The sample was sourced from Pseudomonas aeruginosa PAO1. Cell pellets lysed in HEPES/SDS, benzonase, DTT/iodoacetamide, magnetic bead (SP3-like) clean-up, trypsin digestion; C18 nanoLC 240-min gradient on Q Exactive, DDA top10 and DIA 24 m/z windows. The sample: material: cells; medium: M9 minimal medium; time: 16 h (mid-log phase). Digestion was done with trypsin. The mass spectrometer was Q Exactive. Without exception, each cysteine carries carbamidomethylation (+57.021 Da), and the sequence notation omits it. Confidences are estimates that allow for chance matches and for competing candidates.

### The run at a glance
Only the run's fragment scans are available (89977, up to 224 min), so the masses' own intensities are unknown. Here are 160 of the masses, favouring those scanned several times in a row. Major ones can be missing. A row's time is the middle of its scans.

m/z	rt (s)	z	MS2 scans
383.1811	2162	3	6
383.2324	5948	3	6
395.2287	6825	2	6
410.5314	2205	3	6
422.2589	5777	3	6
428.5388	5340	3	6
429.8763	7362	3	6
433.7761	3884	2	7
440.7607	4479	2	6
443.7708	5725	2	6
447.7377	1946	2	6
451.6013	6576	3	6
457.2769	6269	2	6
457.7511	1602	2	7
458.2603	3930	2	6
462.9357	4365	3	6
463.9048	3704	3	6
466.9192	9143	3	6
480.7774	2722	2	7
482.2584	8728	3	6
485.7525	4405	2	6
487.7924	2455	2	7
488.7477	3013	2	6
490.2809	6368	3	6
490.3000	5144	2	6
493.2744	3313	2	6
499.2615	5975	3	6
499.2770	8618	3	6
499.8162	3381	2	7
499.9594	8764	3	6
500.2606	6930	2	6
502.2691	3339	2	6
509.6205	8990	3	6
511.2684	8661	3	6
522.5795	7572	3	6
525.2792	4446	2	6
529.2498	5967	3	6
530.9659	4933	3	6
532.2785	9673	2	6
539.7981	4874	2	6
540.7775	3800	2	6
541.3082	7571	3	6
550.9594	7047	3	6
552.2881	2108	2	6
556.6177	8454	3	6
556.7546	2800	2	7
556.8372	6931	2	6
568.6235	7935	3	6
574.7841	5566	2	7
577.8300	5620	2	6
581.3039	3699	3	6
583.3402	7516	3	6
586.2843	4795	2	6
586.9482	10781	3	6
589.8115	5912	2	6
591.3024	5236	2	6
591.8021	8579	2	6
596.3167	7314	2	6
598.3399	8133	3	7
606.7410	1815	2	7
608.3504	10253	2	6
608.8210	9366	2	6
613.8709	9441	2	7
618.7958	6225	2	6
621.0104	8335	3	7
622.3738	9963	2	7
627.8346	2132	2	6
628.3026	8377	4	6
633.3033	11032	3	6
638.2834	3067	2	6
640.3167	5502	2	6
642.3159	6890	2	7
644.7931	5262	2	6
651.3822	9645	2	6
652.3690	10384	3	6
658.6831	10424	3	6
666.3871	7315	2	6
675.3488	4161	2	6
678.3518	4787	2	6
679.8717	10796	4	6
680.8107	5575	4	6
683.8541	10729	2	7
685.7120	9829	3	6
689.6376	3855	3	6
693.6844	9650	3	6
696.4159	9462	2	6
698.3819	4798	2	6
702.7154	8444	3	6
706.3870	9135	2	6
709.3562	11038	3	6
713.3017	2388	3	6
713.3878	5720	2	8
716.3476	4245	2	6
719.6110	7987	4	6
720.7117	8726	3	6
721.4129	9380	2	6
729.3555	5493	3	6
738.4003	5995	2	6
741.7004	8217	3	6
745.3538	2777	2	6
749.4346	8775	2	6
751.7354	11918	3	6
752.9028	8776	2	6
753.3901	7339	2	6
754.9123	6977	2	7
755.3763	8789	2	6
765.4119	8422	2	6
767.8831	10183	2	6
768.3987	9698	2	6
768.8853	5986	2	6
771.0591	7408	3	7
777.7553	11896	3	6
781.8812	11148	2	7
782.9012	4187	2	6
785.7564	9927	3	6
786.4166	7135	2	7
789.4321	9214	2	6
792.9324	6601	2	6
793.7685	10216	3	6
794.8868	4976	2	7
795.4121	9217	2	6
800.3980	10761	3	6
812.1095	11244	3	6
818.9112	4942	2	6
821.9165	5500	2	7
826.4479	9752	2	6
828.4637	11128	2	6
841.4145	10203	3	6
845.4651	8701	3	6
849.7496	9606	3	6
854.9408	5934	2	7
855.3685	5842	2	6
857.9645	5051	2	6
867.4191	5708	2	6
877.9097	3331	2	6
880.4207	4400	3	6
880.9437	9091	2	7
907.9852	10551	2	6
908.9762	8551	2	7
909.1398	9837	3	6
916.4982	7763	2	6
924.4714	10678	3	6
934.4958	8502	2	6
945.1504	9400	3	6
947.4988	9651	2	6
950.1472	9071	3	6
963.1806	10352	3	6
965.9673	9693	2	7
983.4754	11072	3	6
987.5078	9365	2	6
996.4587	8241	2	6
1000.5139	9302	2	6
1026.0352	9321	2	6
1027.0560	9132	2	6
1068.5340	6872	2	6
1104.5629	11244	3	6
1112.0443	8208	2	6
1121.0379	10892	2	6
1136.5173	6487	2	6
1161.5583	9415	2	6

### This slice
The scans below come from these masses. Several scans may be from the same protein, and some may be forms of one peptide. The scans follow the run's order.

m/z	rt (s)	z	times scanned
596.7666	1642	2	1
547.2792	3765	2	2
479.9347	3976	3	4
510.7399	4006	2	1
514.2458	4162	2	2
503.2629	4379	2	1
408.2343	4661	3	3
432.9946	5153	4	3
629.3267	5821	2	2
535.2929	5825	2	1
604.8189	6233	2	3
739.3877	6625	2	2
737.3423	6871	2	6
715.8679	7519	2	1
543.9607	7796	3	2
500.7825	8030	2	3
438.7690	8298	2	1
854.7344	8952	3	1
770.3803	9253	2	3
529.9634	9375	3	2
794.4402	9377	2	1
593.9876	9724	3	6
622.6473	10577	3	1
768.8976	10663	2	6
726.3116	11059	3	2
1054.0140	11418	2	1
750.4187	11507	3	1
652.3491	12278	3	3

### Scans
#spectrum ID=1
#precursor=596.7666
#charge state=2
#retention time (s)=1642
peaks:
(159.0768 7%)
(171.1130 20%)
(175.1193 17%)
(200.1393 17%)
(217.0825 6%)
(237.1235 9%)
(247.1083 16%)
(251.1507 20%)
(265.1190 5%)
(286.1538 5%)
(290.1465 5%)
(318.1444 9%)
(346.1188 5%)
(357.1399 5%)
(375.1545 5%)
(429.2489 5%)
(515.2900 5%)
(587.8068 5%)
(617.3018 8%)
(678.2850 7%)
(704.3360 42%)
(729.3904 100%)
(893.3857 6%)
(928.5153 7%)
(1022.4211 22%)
Interpretation: AVENTEQMDR
How sure: near certain, 99%
Marked peaks: 175.1193 = y1, 290.1465 = y2, 678.2850 = y5, 893.3857 = y7, 1022.4211 = y8, 171.1130 = b2

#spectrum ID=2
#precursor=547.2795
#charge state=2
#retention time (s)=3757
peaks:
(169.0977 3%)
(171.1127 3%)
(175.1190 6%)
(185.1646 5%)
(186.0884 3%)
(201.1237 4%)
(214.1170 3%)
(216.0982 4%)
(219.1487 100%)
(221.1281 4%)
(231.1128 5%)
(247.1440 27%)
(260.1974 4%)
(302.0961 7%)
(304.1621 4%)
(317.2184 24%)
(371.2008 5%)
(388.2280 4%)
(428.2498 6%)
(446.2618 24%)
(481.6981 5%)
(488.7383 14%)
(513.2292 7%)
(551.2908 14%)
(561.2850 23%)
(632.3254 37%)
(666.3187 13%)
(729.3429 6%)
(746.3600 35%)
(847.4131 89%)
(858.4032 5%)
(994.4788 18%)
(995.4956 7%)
Interpretation: VFTNADEGLK
How sure: near certain, 99%
Marked peaks: 260.1974 = y2, 317.2184 = y3, 446.2618 = y4, 561.2850 = y5, 632.3254 = y6, 746.3600 = y7, 847.4131 = y8, 994.4788 = y9, 247.1440 = b2, 428.2498 = y4-H2O, 729.3429 = y7-NH3, 488.7383 = y9-H2O++, 219.1487 = a2, 171.1127 = internal GL, 186.0884 = internal NA, 216.0982 = internal TN, 302.0961 = internal DEG

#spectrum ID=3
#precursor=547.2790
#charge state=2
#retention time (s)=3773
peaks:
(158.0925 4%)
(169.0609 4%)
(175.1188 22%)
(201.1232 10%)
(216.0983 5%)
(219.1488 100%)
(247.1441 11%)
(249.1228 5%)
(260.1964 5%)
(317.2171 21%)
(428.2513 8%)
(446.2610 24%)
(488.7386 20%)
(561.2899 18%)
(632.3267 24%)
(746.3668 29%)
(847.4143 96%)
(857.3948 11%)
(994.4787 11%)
Same precursor as scan 2 and at about the same time. The peaks in common include that scan's y2, y3, y4, y5, y6, y7, y8 and y9.
Interpretation: VFTNADEGLK
How sure: near certain, 99%
Marked peaks: 260.1964 = y2, 317.2171 = y3, 446.2610 = y4, 561.2899 = y5, 632.3267 = y6, 746.3668 = y7, 847.4143 = y8, 994.4787 = y9, 247.1441 = b2, 428.2513 = y4-H2O, 488.7386 = y9-H2O++, 219.1488 = a2, 216.0983 = internal TN, 249.1228 = internal FT

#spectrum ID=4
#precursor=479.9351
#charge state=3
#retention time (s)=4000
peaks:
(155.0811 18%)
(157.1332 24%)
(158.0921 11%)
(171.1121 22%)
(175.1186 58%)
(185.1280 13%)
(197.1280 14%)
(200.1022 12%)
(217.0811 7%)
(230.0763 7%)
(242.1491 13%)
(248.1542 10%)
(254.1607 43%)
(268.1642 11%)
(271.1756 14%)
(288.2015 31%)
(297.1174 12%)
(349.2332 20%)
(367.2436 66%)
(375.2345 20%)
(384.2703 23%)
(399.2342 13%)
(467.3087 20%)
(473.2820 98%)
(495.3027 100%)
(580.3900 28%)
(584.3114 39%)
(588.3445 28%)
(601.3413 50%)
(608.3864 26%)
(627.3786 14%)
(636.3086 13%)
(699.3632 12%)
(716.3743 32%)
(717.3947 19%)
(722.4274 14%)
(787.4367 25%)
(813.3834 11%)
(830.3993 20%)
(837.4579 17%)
Interpretation: RPLQLNDQGQLR
How sure: near certain, 99%
Marked peaks: 175.1186 = y1, 288.2015 = y2, 473.2820 = y4, 601.3413 = y5, 716.3743 = y6, 830.3993 = y7, 254.1607 = b2, 367.2436 = b3, 495.3027 = b4, 248.1542 = b4++, 608.3864 = b5, 722.4274 = b6, 837.4579 = b7, 158.0921 = y1-NH3, 271.1756 = y2-NH3, 399.2342 = y3-NH3, 584.3114 = y5-NH3, 813.3834 = y7-NH3, 349.2332 = b3-H2O, 467.3087 = a4, 580.3900 = a5, 230.0763 = internal ND, 242.1491 = internal LQ

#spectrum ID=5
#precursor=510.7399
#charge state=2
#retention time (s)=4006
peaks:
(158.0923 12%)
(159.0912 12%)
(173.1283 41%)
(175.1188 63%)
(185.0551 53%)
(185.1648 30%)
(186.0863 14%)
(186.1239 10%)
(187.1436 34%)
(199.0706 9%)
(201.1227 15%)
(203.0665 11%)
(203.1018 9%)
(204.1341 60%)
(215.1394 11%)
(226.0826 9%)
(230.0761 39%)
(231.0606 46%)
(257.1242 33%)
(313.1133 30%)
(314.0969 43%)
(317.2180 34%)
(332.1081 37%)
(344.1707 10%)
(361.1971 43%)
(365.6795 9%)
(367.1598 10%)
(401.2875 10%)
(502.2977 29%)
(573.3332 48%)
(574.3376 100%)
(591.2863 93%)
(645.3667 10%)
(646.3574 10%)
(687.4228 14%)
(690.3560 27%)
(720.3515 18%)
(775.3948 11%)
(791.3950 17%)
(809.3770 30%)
Interpretation: DNTVTEWR
How sure: near certain, 99%
Marked peaks: 175.1188 = y1, 361.1971 = y2, 591.2863 = y4, 690.3560 = y5, 791.3950 = y6, 230.0761 = b2, 158.0923 = y1-NH3, 344.1707 = y2-NH3, 313.1133 = b3-H2O, 314.0969 = b3-NH3, 159.0912 = imm W
Probable co-eluting peptide: DDTIAGQLGK [z=2] - 204.1341 = y2, 231.0606 = b2, 317.2180 = y3, 332.1081 = b3, 502.2977 = y5, 573.3332 = y6

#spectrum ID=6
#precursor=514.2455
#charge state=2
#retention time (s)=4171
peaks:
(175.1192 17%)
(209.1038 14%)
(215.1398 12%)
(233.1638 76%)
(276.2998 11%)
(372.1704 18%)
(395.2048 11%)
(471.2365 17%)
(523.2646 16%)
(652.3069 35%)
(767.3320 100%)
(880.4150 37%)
Interpretation: FLDEQGYR
How sure: near certain, 99%
Marked peaks: 175.1192 = y1, 395.2048 = y3, 523.2646 = y4, 652.3069 = y5, 767.3320 = y6, 880.4150 = y7, 233.1638 = a2

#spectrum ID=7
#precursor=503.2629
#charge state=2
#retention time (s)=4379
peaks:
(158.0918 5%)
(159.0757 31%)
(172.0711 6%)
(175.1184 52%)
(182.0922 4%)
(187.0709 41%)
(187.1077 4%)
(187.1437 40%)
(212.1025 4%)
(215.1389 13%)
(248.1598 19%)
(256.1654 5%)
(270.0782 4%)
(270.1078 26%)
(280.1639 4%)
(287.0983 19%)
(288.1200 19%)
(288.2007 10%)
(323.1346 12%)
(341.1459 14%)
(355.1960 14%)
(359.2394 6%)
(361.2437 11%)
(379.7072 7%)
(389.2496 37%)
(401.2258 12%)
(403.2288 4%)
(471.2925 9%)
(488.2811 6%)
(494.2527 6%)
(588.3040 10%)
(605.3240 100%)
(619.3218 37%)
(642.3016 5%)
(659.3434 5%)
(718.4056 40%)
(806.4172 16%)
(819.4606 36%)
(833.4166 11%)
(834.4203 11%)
Interpretation: GETLTDTLR
How sure: near certain, 99%
Marked peaks: 175.1184 = y1, 288.2007 = y2, 389.2496 = y3, 605.3240 = y5, 718.4056 = y6, 819.4606 = y7, 187.0709 = b2, 288.1200 = b3, 158.0918 = y1-NH3, 588.3040 = y5-NH3, 401.2258 = y7-H2O++, 270.1078 = b3-H2O, 159.0757 = a2, 494.2527 = precursor-H2O++, 187.1437 = internal TL-CO, 215.1389 = internal TL

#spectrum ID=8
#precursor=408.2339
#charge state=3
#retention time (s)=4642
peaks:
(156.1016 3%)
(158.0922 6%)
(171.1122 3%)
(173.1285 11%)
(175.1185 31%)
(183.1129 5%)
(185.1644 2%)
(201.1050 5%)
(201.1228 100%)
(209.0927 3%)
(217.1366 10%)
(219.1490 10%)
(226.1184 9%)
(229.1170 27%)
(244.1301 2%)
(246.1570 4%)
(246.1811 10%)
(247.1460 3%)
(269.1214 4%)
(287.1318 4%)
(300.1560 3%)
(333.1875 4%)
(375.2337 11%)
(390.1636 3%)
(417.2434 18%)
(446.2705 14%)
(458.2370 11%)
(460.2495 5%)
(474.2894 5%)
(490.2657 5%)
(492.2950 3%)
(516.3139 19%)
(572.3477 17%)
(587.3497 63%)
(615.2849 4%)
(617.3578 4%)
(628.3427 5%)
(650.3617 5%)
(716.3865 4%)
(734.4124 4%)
Interpretation: no confident match

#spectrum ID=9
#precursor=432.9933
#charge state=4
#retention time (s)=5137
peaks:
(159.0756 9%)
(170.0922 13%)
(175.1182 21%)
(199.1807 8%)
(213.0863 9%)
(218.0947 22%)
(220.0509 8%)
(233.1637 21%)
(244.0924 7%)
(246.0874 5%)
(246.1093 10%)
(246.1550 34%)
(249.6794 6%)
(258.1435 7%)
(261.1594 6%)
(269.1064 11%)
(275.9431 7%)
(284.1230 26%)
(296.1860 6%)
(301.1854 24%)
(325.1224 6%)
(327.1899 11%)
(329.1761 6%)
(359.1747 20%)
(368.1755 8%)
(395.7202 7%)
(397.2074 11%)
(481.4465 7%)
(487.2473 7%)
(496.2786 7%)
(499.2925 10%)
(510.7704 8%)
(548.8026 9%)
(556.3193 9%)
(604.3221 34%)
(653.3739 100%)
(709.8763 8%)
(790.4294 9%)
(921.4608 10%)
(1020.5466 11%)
Interpretation: LAKPDAIVMHPGPINR
How sure: very likely, 90%
Marked peaks: 175.1182 = y1, 499.2925 = y4, 556.3193 = y5, 653.3739 = y6, 327.1899 = y6++, 790.4294 = y7, 395.7202 = y7++, 921.4608 = y8, 1020.5466 = y9, 510.7704 = y9++, 284.1230 = internal PDA, 368.1755 = internal VMH, 397.2074 = internal PDAI, 496.2786 = internal PDAIV

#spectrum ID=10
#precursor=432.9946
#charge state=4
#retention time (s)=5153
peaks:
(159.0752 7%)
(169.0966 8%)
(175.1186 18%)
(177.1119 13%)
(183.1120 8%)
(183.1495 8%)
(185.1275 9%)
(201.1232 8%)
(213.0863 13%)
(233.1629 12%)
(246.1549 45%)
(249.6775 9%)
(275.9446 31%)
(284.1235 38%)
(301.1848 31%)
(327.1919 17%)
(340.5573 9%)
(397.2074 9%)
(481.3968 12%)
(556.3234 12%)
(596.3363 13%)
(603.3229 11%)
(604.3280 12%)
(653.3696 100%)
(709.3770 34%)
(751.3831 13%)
Same precursor as scan 9 and at about the same time. Recurring here: that scan's y1, y5, y6 and y6++.
Interpretation: LAKPDAIVMHPGPINR
How sure: very likely, 90%
Marked peaks: 175.1186 = y1, 556.3234 = y5, 653.3696 = y6, 327.1919 = y6++, 185.1275 = b2, 596.3363 = b6, 284.1235 = internal PDA, 397.2074 = internal PDAI

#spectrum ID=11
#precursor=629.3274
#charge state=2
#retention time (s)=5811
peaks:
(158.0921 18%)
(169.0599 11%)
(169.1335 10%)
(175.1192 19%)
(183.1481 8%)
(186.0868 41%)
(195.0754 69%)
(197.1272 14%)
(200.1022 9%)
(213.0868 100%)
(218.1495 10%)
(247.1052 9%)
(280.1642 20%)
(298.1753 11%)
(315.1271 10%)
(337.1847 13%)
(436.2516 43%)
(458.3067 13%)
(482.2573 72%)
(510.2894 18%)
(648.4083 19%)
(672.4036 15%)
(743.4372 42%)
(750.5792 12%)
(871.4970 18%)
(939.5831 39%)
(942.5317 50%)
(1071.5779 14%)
Interpretation: NAEAQAELAALR isolated at M+1
How sure: very likely, 90%
Marked peaks: 175.1192 = y1, 672.4036 = y6, 743.4372 = y7, 871.4970 = y8, 436.2516 = y8++, 942.5317 = y9, 1071.5779 = y10, 186.0868 = b2, 315.1271 = b3, 169.0599 = b2-NH3, 158.0921 = a2

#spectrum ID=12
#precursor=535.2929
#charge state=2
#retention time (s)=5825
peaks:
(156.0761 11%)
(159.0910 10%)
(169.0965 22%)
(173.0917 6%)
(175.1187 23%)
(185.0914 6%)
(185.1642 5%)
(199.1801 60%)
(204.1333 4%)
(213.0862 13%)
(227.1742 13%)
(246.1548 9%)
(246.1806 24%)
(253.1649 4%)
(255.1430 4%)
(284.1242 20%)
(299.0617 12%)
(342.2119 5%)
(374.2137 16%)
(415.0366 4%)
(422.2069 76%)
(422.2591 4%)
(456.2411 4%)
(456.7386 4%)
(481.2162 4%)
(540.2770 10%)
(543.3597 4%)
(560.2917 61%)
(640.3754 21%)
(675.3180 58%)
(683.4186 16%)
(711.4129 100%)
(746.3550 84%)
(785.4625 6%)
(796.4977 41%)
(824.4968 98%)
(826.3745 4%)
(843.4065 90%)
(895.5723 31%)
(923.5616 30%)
Interpretation: LLPADWQAR
How sure: near certain, 99%
Marked peaks: 175.1187 = y1, 246.1548 = y2, 374.2137 = y3, 560.2917 = y4, 675.3180 = y5, 746.3550 = y6, 843.4065 = y7, 422.2069 = y7++, 227.1742 = b2, 826.3745 = y7-NH3, 199.1801 = a2, 169.0965 = internal PA, 284.1242 = internal PAD, 159.0910 = imm W
Probable co-eluting peptide: IRDAIAALVK [z=2] - 246.1806 = y2, 640.3754 = b6, 711.4129 = b7, 824.4968 = b8, 923.5616 = b9

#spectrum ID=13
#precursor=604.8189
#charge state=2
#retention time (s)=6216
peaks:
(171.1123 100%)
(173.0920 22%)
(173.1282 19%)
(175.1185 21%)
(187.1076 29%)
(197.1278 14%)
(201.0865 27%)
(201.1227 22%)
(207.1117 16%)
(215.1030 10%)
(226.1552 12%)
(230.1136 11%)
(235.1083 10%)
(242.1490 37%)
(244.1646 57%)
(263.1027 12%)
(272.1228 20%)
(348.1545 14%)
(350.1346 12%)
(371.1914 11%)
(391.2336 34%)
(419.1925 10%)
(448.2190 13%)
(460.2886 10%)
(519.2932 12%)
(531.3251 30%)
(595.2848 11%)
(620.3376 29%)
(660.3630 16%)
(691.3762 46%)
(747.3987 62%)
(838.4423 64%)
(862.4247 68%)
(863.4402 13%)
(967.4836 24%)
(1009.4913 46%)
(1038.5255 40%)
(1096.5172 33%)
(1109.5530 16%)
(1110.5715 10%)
Interpretation: VAAEFATQFPK
How sure: near certain, 99%
Marked peaks: 244.1646 = y2, 391.2336 = y3, 519.2932 = y4, 620.3376 = y5, 691.3762 = y6, 838.4423 = y7, 967.4836 = y8, 1038.5255 = y9, 1109.5530 = y10, 171.1123 = b2, 242.1490 = b3, 371.1914 = b4, 226.1552 = y2-H2O, 173.0920 = internal AT, 201.0865 = internal AE, 230.1136 = internal TQ, 272.1228 = internal AAE, 348.1545 = internal AEF, 419.1925 = internal AAEF, 448.2190 = internal FATQ

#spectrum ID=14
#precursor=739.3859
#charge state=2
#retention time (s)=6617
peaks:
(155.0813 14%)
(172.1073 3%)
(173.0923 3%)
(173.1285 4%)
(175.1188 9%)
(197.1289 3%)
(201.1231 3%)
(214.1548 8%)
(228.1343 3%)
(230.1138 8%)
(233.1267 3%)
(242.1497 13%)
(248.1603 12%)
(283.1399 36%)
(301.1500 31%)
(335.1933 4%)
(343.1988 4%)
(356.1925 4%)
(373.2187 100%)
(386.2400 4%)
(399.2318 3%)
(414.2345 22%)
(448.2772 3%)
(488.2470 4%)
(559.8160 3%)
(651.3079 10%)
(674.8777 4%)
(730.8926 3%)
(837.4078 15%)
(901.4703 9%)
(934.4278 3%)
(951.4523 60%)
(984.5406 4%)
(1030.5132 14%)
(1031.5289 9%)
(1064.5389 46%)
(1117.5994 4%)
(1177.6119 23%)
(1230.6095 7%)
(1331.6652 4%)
Interpretation: ATQLLNVSYDPTR
How sure: near certain, 99%
Marked peaks: 175.1188 = y1, 373.2187 = y3, 488.2470 = y4, 651.3079 = y5, 837.4078 = y7, 951.4523 = y8, 1064.5389 = y9, 1177.6119 = y10, 173.0923 = b2, 301.1500 = b3, 414.2345 = b4, 356.1925 = y3-NH3, 934.4278 = y8-NH3, 155.0813 = b2-H2O, 283.1399 = b3-H2O, 386.2400 = a4, 214.1548 = internal QL-CO, 228.1343 = internal LN, 230.1138 = internal TQ, 242.1497 = internal QL, 343.1988 = internal TQL

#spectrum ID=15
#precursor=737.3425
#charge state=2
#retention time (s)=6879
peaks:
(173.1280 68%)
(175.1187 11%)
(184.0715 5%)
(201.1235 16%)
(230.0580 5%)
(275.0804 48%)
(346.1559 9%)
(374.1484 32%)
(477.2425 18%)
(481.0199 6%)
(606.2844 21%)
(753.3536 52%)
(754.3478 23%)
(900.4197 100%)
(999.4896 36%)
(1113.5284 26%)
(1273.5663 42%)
Interpretation: TVCNVFFENSTR
How sure: near certain, 99%
Marked peaks: 175.1187 = y1, 477.2425 = y4, 606.2844 = y5, 753.3536 = y6, 900.4197 = y7, 999.4896 = y8, 1113.5284 = y9, 1273.5663 = y10, 201.1235 = b2, 173.1280 = a2, 275.0804 = internal CN, 374.1484 = internal VCN

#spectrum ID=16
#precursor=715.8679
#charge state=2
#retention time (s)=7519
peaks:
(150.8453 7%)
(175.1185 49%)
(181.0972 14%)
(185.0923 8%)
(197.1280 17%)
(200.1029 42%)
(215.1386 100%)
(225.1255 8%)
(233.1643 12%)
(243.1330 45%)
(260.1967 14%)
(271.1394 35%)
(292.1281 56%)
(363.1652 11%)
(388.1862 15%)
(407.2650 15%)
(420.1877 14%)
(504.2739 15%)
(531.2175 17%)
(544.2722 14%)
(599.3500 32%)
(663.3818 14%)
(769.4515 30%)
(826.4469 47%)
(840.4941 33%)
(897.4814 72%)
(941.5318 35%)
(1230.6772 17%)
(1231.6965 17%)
Interpretation: ELYQAYNAAFIK
How sure: near certain, 99%
Marked peaks: 260.1967 = y2, 407.2650 = y3, 663.3818 = y6, 826.4469 = y7, 897.4814 = y8, 243.1330 = b2, 225.1255 = b2-H2O, 388.1862 = b3-H2O, 215.1386 = a2, 200.1029 = internal QA, 292.1281 = internal YQ, 363.1652 = internal YQA, 420.1877 = internal AYNA

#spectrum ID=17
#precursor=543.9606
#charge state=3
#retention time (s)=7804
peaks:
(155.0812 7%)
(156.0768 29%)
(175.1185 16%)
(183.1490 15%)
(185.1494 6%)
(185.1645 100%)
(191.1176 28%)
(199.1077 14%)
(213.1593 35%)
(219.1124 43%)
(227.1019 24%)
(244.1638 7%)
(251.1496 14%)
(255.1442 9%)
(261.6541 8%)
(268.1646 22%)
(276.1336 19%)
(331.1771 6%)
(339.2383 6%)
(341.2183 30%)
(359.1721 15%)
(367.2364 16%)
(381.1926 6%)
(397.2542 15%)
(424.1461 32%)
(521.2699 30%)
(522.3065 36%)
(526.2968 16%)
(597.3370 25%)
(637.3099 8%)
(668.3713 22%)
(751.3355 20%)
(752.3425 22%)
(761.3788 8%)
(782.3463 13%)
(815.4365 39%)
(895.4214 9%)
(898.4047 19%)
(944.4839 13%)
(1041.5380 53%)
Interpretation: IVFAGTPEFAAEHLK
How sure: near certain, 99%
Marked peaks: 397.2542 = y3, 526.2968 = y4, 597.3370 = y5, 668.3713 = y6, 944.4839 = y8, 1041.5380 = y9, 521.2699 = y9++, 213.1593 = b2, 815.4365 = b8, 185.1645 = a2, 191.1176 = internal FA-CO, 199.1077 = internal TP, 219.1124 = internal FA, 227.1019 = internal PE, 251.1496 = internal HL, 276.1336 = internal FAG

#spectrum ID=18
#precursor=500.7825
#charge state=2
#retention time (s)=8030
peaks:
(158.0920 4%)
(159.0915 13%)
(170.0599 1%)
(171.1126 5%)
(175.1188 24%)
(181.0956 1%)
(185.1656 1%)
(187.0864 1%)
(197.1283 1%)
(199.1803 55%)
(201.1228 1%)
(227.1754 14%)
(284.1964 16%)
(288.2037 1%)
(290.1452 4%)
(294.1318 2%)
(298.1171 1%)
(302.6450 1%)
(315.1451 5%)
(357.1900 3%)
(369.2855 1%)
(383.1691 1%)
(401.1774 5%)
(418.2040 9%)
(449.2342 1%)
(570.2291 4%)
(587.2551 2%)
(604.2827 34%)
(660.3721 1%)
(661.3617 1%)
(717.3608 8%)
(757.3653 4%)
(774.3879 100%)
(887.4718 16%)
Interpretation: LLGLWQDR
How sure: near certain, 99%
Marked peaks: 175.1188 = y1, 290.1452 = y2, 418.2040 = y3, 604.2827 = y4, 302.6450 = y4++, 717.3608 = y5, 774.3879 = y6, 887.4718 = y7, 227.1754 = b2, 284.1964 = b3, 158.0920 = y1-NH3, 401.1774 = y3-NH3, 587.2551 = y4-NH3, 294.1318 = y4-NH3++, 757.3653 = y6-NH3, 199.1803 = a2, 171.1126 = internal LG, 315.1451 = internal WQ, 357.1900 = internal GLW, 159.0915 = imm W

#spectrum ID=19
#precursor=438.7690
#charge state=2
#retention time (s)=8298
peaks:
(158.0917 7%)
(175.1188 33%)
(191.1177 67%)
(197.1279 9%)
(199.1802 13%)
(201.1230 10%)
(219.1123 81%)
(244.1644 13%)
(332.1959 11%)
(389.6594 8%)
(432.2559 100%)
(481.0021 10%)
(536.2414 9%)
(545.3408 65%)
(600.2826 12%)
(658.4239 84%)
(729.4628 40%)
Interpretation: FALLGSLR
How sure: near certain, 99%
Marked peaks: 175.1188 = y1, 432.2559 = y4, 545.3408 = y5, 658.4239 = y6, 729.4628 = y7, 219.1123 = b2, 332.1959 = b3, 158.0917 = y1-NH3, 191.1177 = a2, 201.1230 = internal SL

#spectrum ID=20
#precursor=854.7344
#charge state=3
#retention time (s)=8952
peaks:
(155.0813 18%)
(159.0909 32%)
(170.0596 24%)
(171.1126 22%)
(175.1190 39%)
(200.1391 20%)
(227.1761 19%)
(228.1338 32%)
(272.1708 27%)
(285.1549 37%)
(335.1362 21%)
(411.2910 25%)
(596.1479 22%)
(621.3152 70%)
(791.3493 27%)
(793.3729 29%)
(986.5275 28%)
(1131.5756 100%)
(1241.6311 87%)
Interpretation: no peptide assigned

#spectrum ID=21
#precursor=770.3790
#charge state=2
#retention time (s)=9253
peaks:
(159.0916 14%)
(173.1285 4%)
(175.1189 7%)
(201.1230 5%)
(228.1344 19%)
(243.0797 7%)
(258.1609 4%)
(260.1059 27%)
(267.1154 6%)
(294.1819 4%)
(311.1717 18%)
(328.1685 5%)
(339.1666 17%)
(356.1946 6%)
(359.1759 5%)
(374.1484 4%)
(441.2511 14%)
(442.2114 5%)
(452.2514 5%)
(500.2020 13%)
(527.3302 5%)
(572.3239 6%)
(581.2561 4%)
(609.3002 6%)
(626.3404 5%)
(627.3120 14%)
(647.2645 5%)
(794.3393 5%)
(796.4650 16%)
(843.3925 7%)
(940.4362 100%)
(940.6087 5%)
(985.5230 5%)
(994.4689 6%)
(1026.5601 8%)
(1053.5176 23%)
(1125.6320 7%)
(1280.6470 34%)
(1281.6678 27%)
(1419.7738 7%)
Interpretation: MQGGLLPSEGEFFK
How sure: near certain, 99%
Marked peaks: 294.1819 = y2, 441.2511 = y3, 627.3120 = y5, 843.3925 = y7, 940.4362 = y8, 1053.5176 = y9, 1280.6470 = y12, 260.1059 = b2, 374.1484 = b4, 609.3002 = y5-H2O, 243.0797 = b2-NH3, 228.1344 = internal GGL, 356.1946 = internal QGGL, 647.2645 = internal PSEGEF

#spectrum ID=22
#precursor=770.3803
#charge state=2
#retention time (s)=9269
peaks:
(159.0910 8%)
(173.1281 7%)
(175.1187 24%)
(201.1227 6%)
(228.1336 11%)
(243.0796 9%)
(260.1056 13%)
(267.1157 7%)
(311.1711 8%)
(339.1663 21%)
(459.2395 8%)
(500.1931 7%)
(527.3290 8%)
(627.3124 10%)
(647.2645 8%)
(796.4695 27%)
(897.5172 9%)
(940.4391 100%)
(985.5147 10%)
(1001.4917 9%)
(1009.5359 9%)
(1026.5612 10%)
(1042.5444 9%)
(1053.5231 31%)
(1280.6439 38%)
The same precursor as scan 21 and at about the same time. Recurring here: scan 21's b2, y5, y8, y9 and y12.
Interpretation: MQGGLLPSEGEFFK
How sure: very likely, 90%
Marked peaks: 627.3124 = y5, 940.4391 = y8, 1053.5231 = y9, 1280.6439 = y12, 260.1056 = b2, 243.0796 = b2-NH3, 228.1336 = internal GGL, 647.2645 = internal PSEGEF

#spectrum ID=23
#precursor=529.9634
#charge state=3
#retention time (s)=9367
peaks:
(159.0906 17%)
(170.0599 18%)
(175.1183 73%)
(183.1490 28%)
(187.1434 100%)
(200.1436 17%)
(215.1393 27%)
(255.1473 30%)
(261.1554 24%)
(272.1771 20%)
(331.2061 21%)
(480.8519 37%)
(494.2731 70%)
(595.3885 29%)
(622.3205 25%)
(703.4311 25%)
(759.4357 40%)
Interpretation: TLLPIGLEEQYGVR
How sure: very likely, 90%
Marked peaks: 175.1183 = y1, 331.2061 = y3, 494.2731 = y4, 622.3205 = y5, 215.1393 = b2, 595.3885 = b6, 187.1434 = a2

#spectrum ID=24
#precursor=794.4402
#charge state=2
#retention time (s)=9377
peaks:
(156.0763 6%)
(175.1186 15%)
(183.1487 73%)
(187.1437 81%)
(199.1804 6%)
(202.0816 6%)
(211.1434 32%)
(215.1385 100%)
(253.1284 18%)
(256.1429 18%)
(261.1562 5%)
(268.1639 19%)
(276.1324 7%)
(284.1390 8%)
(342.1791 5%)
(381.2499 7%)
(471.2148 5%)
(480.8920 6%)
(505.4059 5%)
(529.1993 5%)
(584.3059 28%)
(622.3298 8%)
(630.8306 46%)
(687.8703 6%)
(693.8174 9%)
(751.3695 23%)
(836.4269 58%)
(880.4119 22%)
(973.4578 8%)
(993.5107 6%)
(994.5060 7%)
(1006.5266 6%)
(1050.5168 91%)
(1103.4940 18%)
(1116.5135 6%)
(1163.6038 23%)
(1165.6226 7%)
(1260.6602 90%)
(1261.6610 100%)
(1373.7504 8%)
Same neutral mass as scan 23, at another charge and at about the same time. Shared peaks include scan 23's b2, y1 and y5.
Interpretation: TLLPIGLEEQYGVR
How sure: near certain, 99%
Marked peaks: 175.1186 = y1, 622.3298 = y5, 751.3695 = y6, 880.4119 = y7, 993.5107 = y8, 1050.5168 = y9, 1163.6038 = y10, 1260.6602 = y11, 630.8306 = y11++, 1373.7504 = y12, 215.1385 = b2, 187.1437 = a2, 183.1487 = internal LP-CO, 211.1434 = internal LP, 268.1639 = internal PIG, 381.2499 = internal LPIG, 994.5060 = y8 iso1, 1261.6610 = y11 iso1

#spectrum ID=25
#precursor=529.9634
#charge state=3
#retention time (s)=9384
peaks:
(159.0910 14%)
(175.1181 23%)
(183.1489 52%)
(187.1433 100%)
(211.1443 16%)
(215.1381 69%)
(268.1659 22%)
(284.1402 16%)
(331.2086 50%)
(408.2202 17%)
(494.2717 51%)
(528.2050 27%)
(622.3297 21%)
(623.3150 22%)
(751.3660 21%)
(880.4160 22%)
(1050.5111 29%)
Same precursor as scan 23 and at about the same time. The peaks in common include scan 23's b2, y1, y3, y4 and y5.
Interpretation: TLLPIGLEEQYGVR
How sure: near certain, 99%
Marked peaks: 175.1181 = y1, 331.2086 = y3, 494.2717 = y4, 622.3297 = y5, 751.3660 = y6, 880.4160 = y7, 1050.5111 = y9, 215.1381 = b2, 187.1433 = a2, 183.1489 = internal LP-CO, 211.1443 = internal LP, 268.1659 = internal PIG

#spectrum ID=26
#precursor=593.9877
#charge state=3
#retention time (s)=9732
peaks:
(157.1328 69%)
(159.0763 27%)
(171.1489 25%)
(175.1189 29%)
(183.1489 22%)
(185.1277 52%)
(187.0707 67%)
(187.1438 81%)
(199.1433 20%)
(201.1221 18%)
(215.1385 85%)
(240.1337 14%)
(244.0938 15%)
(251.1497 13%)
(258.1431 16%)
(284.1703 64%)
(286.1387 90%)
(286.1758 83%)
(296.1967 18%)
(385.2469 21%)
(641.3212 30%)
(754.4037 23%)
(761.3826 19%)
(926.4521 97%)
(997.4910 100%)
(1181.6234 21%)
Interpretation: ADVVTLALAGDIDELHK
How sure: near certain, 99%
Marked peaks: 284.1703 = y2, 641.3212 = y5, 754.4037 = y6, 926.4521 = y8, 997.4910 = y9, 187.0707 = b2, 286.1387 = b3, 159.0763 = a2, 258.1431 = a3, 157.1328 = internal LA-CO, 171.1489 = internal VV-CO, 185.1277 = internal LA, 187.1438 = internal TL-CO, 199.1433 = internal VV, 201.1221 = internal VT, 215.1385 = internal TL, 244.0938 = internal AGD, 251.1497 = internal LH, 286.1758 = internal TLA

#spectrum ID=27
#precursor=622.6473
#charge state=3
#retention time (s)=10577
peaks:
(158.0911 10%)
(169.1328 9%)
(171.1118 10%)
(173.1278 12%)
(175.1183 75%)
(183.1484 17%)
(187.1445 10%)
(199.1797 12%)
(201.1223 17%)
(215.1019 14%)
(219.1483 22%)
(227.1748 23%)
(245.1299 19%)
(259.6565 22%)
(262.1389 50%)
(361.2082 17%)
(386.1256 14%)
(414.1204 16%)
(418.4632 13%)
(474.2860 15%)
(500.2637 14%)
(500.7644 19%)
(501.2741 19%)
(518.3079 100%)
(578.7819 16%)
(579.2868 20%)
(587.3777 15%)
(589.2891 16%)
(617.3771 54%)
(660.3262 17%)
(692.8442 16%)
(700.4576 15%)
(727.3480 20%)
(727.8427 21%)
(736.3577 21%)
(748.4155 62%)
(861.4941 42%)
Interpretation: none found

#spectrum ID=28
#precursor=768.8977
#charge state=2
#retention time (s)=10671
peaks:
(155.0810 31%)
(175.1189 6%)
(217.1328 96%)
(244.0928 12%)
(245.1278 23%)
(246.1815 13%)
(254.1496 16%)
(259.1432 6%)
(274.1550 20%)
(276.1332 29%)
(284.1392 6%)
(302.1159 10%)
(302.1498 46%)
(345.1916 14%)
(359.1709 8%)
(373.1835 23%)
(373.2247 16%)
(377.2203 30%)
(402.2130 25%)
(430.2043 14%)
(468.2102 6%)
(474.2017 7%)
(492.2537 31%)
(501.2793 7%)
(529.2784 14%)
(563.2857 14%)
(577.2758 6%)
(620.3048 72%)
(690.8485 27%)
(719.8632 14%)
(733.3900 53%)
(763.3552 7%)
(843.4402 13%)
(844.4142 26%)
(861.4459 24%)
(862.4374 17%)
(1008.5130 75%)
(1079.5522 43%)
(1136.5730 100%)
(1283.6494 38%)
Interpretation: VGPFGAFQLGADMVK
How sure: near certain, 99%
Marked peaks: 246.1815 = y2, 377.2203 = y3, 492.2537 = y4, 563.2857 = y5, 620.3048 = y6, 733.3900 = y7, 861.4459 = y8, 1008.5130 = y9, 1079.5522 = y10, 1136.5730 = y11, 1283.6494 = y12, 690.8485 = y13++, 254.1496 = b3, 529.2784 = b6, 843.4402 = y8-H2O, 844.4142 = y8-NH3, 501.2793 = a6, 155.0810 = internal GP, 217.1328 = internal PF-CO, 244.0928 = internal GAD, 245.1278 = internal PF, 276.1332 = internal FQ, 302.1498 = internal GPF, 359.1709 = internal GPFG, 373.1835 = internal PFGA

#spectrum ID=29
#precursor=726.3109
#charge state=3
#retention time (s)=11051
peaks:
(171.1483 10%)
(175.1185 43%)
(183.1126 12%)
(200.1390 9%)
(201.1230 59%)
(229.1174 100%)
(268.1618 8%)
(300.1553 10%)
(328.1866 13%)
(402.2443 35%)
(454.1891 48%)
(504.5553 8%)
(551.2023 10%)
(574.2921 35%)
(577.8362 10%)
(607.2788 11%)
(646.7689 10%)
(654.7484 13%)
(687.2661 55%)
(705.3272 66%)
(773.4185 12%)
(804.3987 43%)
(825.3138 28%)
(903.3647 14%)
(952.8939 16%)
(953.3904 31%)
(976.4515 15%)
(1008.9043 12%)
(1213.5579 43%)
Interpretation: unassigned

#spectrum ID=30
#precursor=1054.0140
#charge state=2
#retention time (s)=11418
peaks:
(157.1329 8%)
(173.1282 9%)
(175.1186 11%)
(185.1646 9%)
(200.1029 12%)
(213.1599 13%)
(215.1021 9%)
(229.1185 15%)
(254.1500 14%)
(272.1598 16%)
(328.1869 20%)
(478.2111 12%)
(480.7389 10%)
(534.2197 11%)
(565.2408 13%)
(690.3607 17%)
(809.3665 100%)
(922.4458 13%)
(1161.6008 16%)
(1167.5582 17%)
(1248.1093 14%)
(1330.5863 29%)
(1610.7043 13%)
Interpretation: ALSLLDYYSSALPFSSDEK isolated at M+1
How sure: very likely, 90%
Marked peaks: 478.2111 = y4, 565.2408 = y5, 809.3665 = y7, 922.4458 = y8, 1167.5582 = y11, 272.1598 = b3, 254.1500 = b3-H2O, 157.1329 = a2, 229.1185 = internal LD, 534.2197 = internal PFSSD

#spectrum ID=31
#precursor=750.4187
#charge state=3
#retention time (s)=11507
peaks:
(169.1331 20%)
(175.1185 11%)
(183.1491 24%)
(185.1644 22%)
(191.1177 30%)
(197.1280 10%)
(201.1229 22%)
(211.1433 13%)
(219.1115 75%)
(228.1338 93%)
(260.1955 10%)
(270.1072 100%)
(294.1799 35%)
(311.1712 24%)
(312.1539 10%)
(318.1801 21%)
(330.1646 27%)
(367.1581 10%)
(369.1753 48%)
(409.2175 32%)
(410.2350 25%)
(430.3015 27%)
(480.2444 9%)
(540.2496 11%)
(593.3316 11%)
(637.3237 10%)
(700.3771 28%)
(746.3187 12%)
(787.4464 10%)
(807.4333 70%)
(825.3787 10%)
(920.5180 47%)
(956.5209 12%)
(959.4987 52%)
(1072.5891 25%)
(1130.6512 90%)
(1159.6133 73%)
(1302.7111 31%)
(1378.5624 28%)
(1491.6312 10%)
Interpretation: no reliable match

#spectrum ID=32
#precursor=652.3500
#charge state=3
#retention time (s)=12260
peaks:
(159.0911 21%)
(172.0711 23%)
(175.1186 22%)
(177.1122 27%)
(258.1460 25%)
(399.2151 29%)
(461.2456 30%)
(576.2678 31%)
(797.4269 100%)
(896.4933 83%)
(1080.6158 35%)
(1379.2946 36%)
Interpretation: GNFEQLSVAIVGDILHSR
How sure: very likely, 90%
Marked peaks: 175.1186 = y1, 797.4269 = y7, 896.4933 = y8, 1080.6158 = y10, 172.0711 = b2, 258.1460 = internal SVA

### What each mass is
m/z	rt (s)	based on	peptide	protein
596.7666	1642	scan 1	AVENTEQMDR	amgR
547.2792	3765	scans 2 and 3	VFTNADEGLK	pyrB
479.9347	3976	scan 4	RPLQLNDQGQLR	pyrB
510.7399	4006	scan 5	DNTVTEWR	Probable soluble lytic transglycosylase (Q9HZI6)
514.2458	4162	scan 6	FLDEQGYR	amgR
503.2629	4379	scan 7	GETLTDTLR	pyrB
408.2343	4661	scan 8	unlabelled	-
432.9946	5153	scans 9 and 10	LAKPDAIVMHPGPINR	pyrB
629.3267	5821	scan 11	NAEAQAELAALR isolated at M+1	fmt
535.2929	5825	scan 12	LLPADWQAR	sbp
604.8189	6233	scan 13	VAAEFATQFPK	sbp
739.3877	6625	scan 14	ATQLLNVSYDPTR	sbp
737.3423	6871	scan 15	TVCNVFFENSTR	pyrB
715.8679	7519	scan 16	ELYQAYNAAFIK	sbp
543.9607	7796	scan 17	IVFAGTPEFAAEHLK	fmt
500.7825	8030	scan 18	LLGLWQDR	nuoH
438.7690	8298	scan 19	FALLGSLR	nuoH
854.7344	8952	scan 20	unlabelled	-
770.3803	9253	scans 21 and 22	MQGGLLPSEGEFFK	pyrB
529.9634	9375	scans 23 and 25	TLLPIGLEEQYGVR	pyrB
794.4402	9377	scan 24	TLLPIGLEEQYGVR	pyrB
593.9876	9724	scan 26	ADVVTLALAGDIDELHK	sbp
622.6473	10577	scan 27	unlabelled	-
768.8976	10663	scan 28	VGPFGAFQLGADMVK	nuoH
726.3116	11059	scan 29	unlabelled	-
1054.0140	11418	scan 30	ALSLLDYYSSALPFSSDEK isolated at M+1	Probable soluble lytic transglycosylase (Q9HZI6)
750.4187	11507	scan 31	unlabelled	-
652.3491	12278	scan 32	GNFEQLSVAIVGDILHSR	pyrB

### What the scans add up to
- Scans 1 and 6: 2 peptides of DNA-binding dual transcriptional regulator OmpR (amgR, Q9HTY9). These scans cover residues 29-36 and 39-48 of its 247 residues.
- Scans 2, 3, 4, 7, 9, 10, 15, 21, 22, 23, 24, 25 and 32: 8 peptides of Aspartate carbamoyltransferase catalytic subunit (pyrB, Q59653). These scans cover residues 7-18, 59-70, 99-107, 166-183, 207-230, 245-258 and 269-284 of its 334 residues.
- Scans 5 and 30: 2 peptides of Probable soluble lytic transglycosylase (PA3020, Q9HZI6). These scans cover residues 256-274 and 306-313 of its 642 residues.
- Scans 11 and 17: 2 peptides of Methionyl-tRNA formyltransferase (fmt, O85732). These scans cover residues 7-21 and 71-82 of its 314 residues.
- Scans 12, 13, 14, 16 and 26: 5 peptides of Sulfate-binding protein (sbp, Q9I6K7). These scans cover residues 23-47, 79-95, 99-107 and 288-298 of its 332 residues.
- Scans 18, 19 and 28: 3 peptides of NADH-quinone oxidoreductase subunit H (nuoH, Q9I0J5). These scans cover residues 39-46, 52-66 and 141-148 of its 331 residues.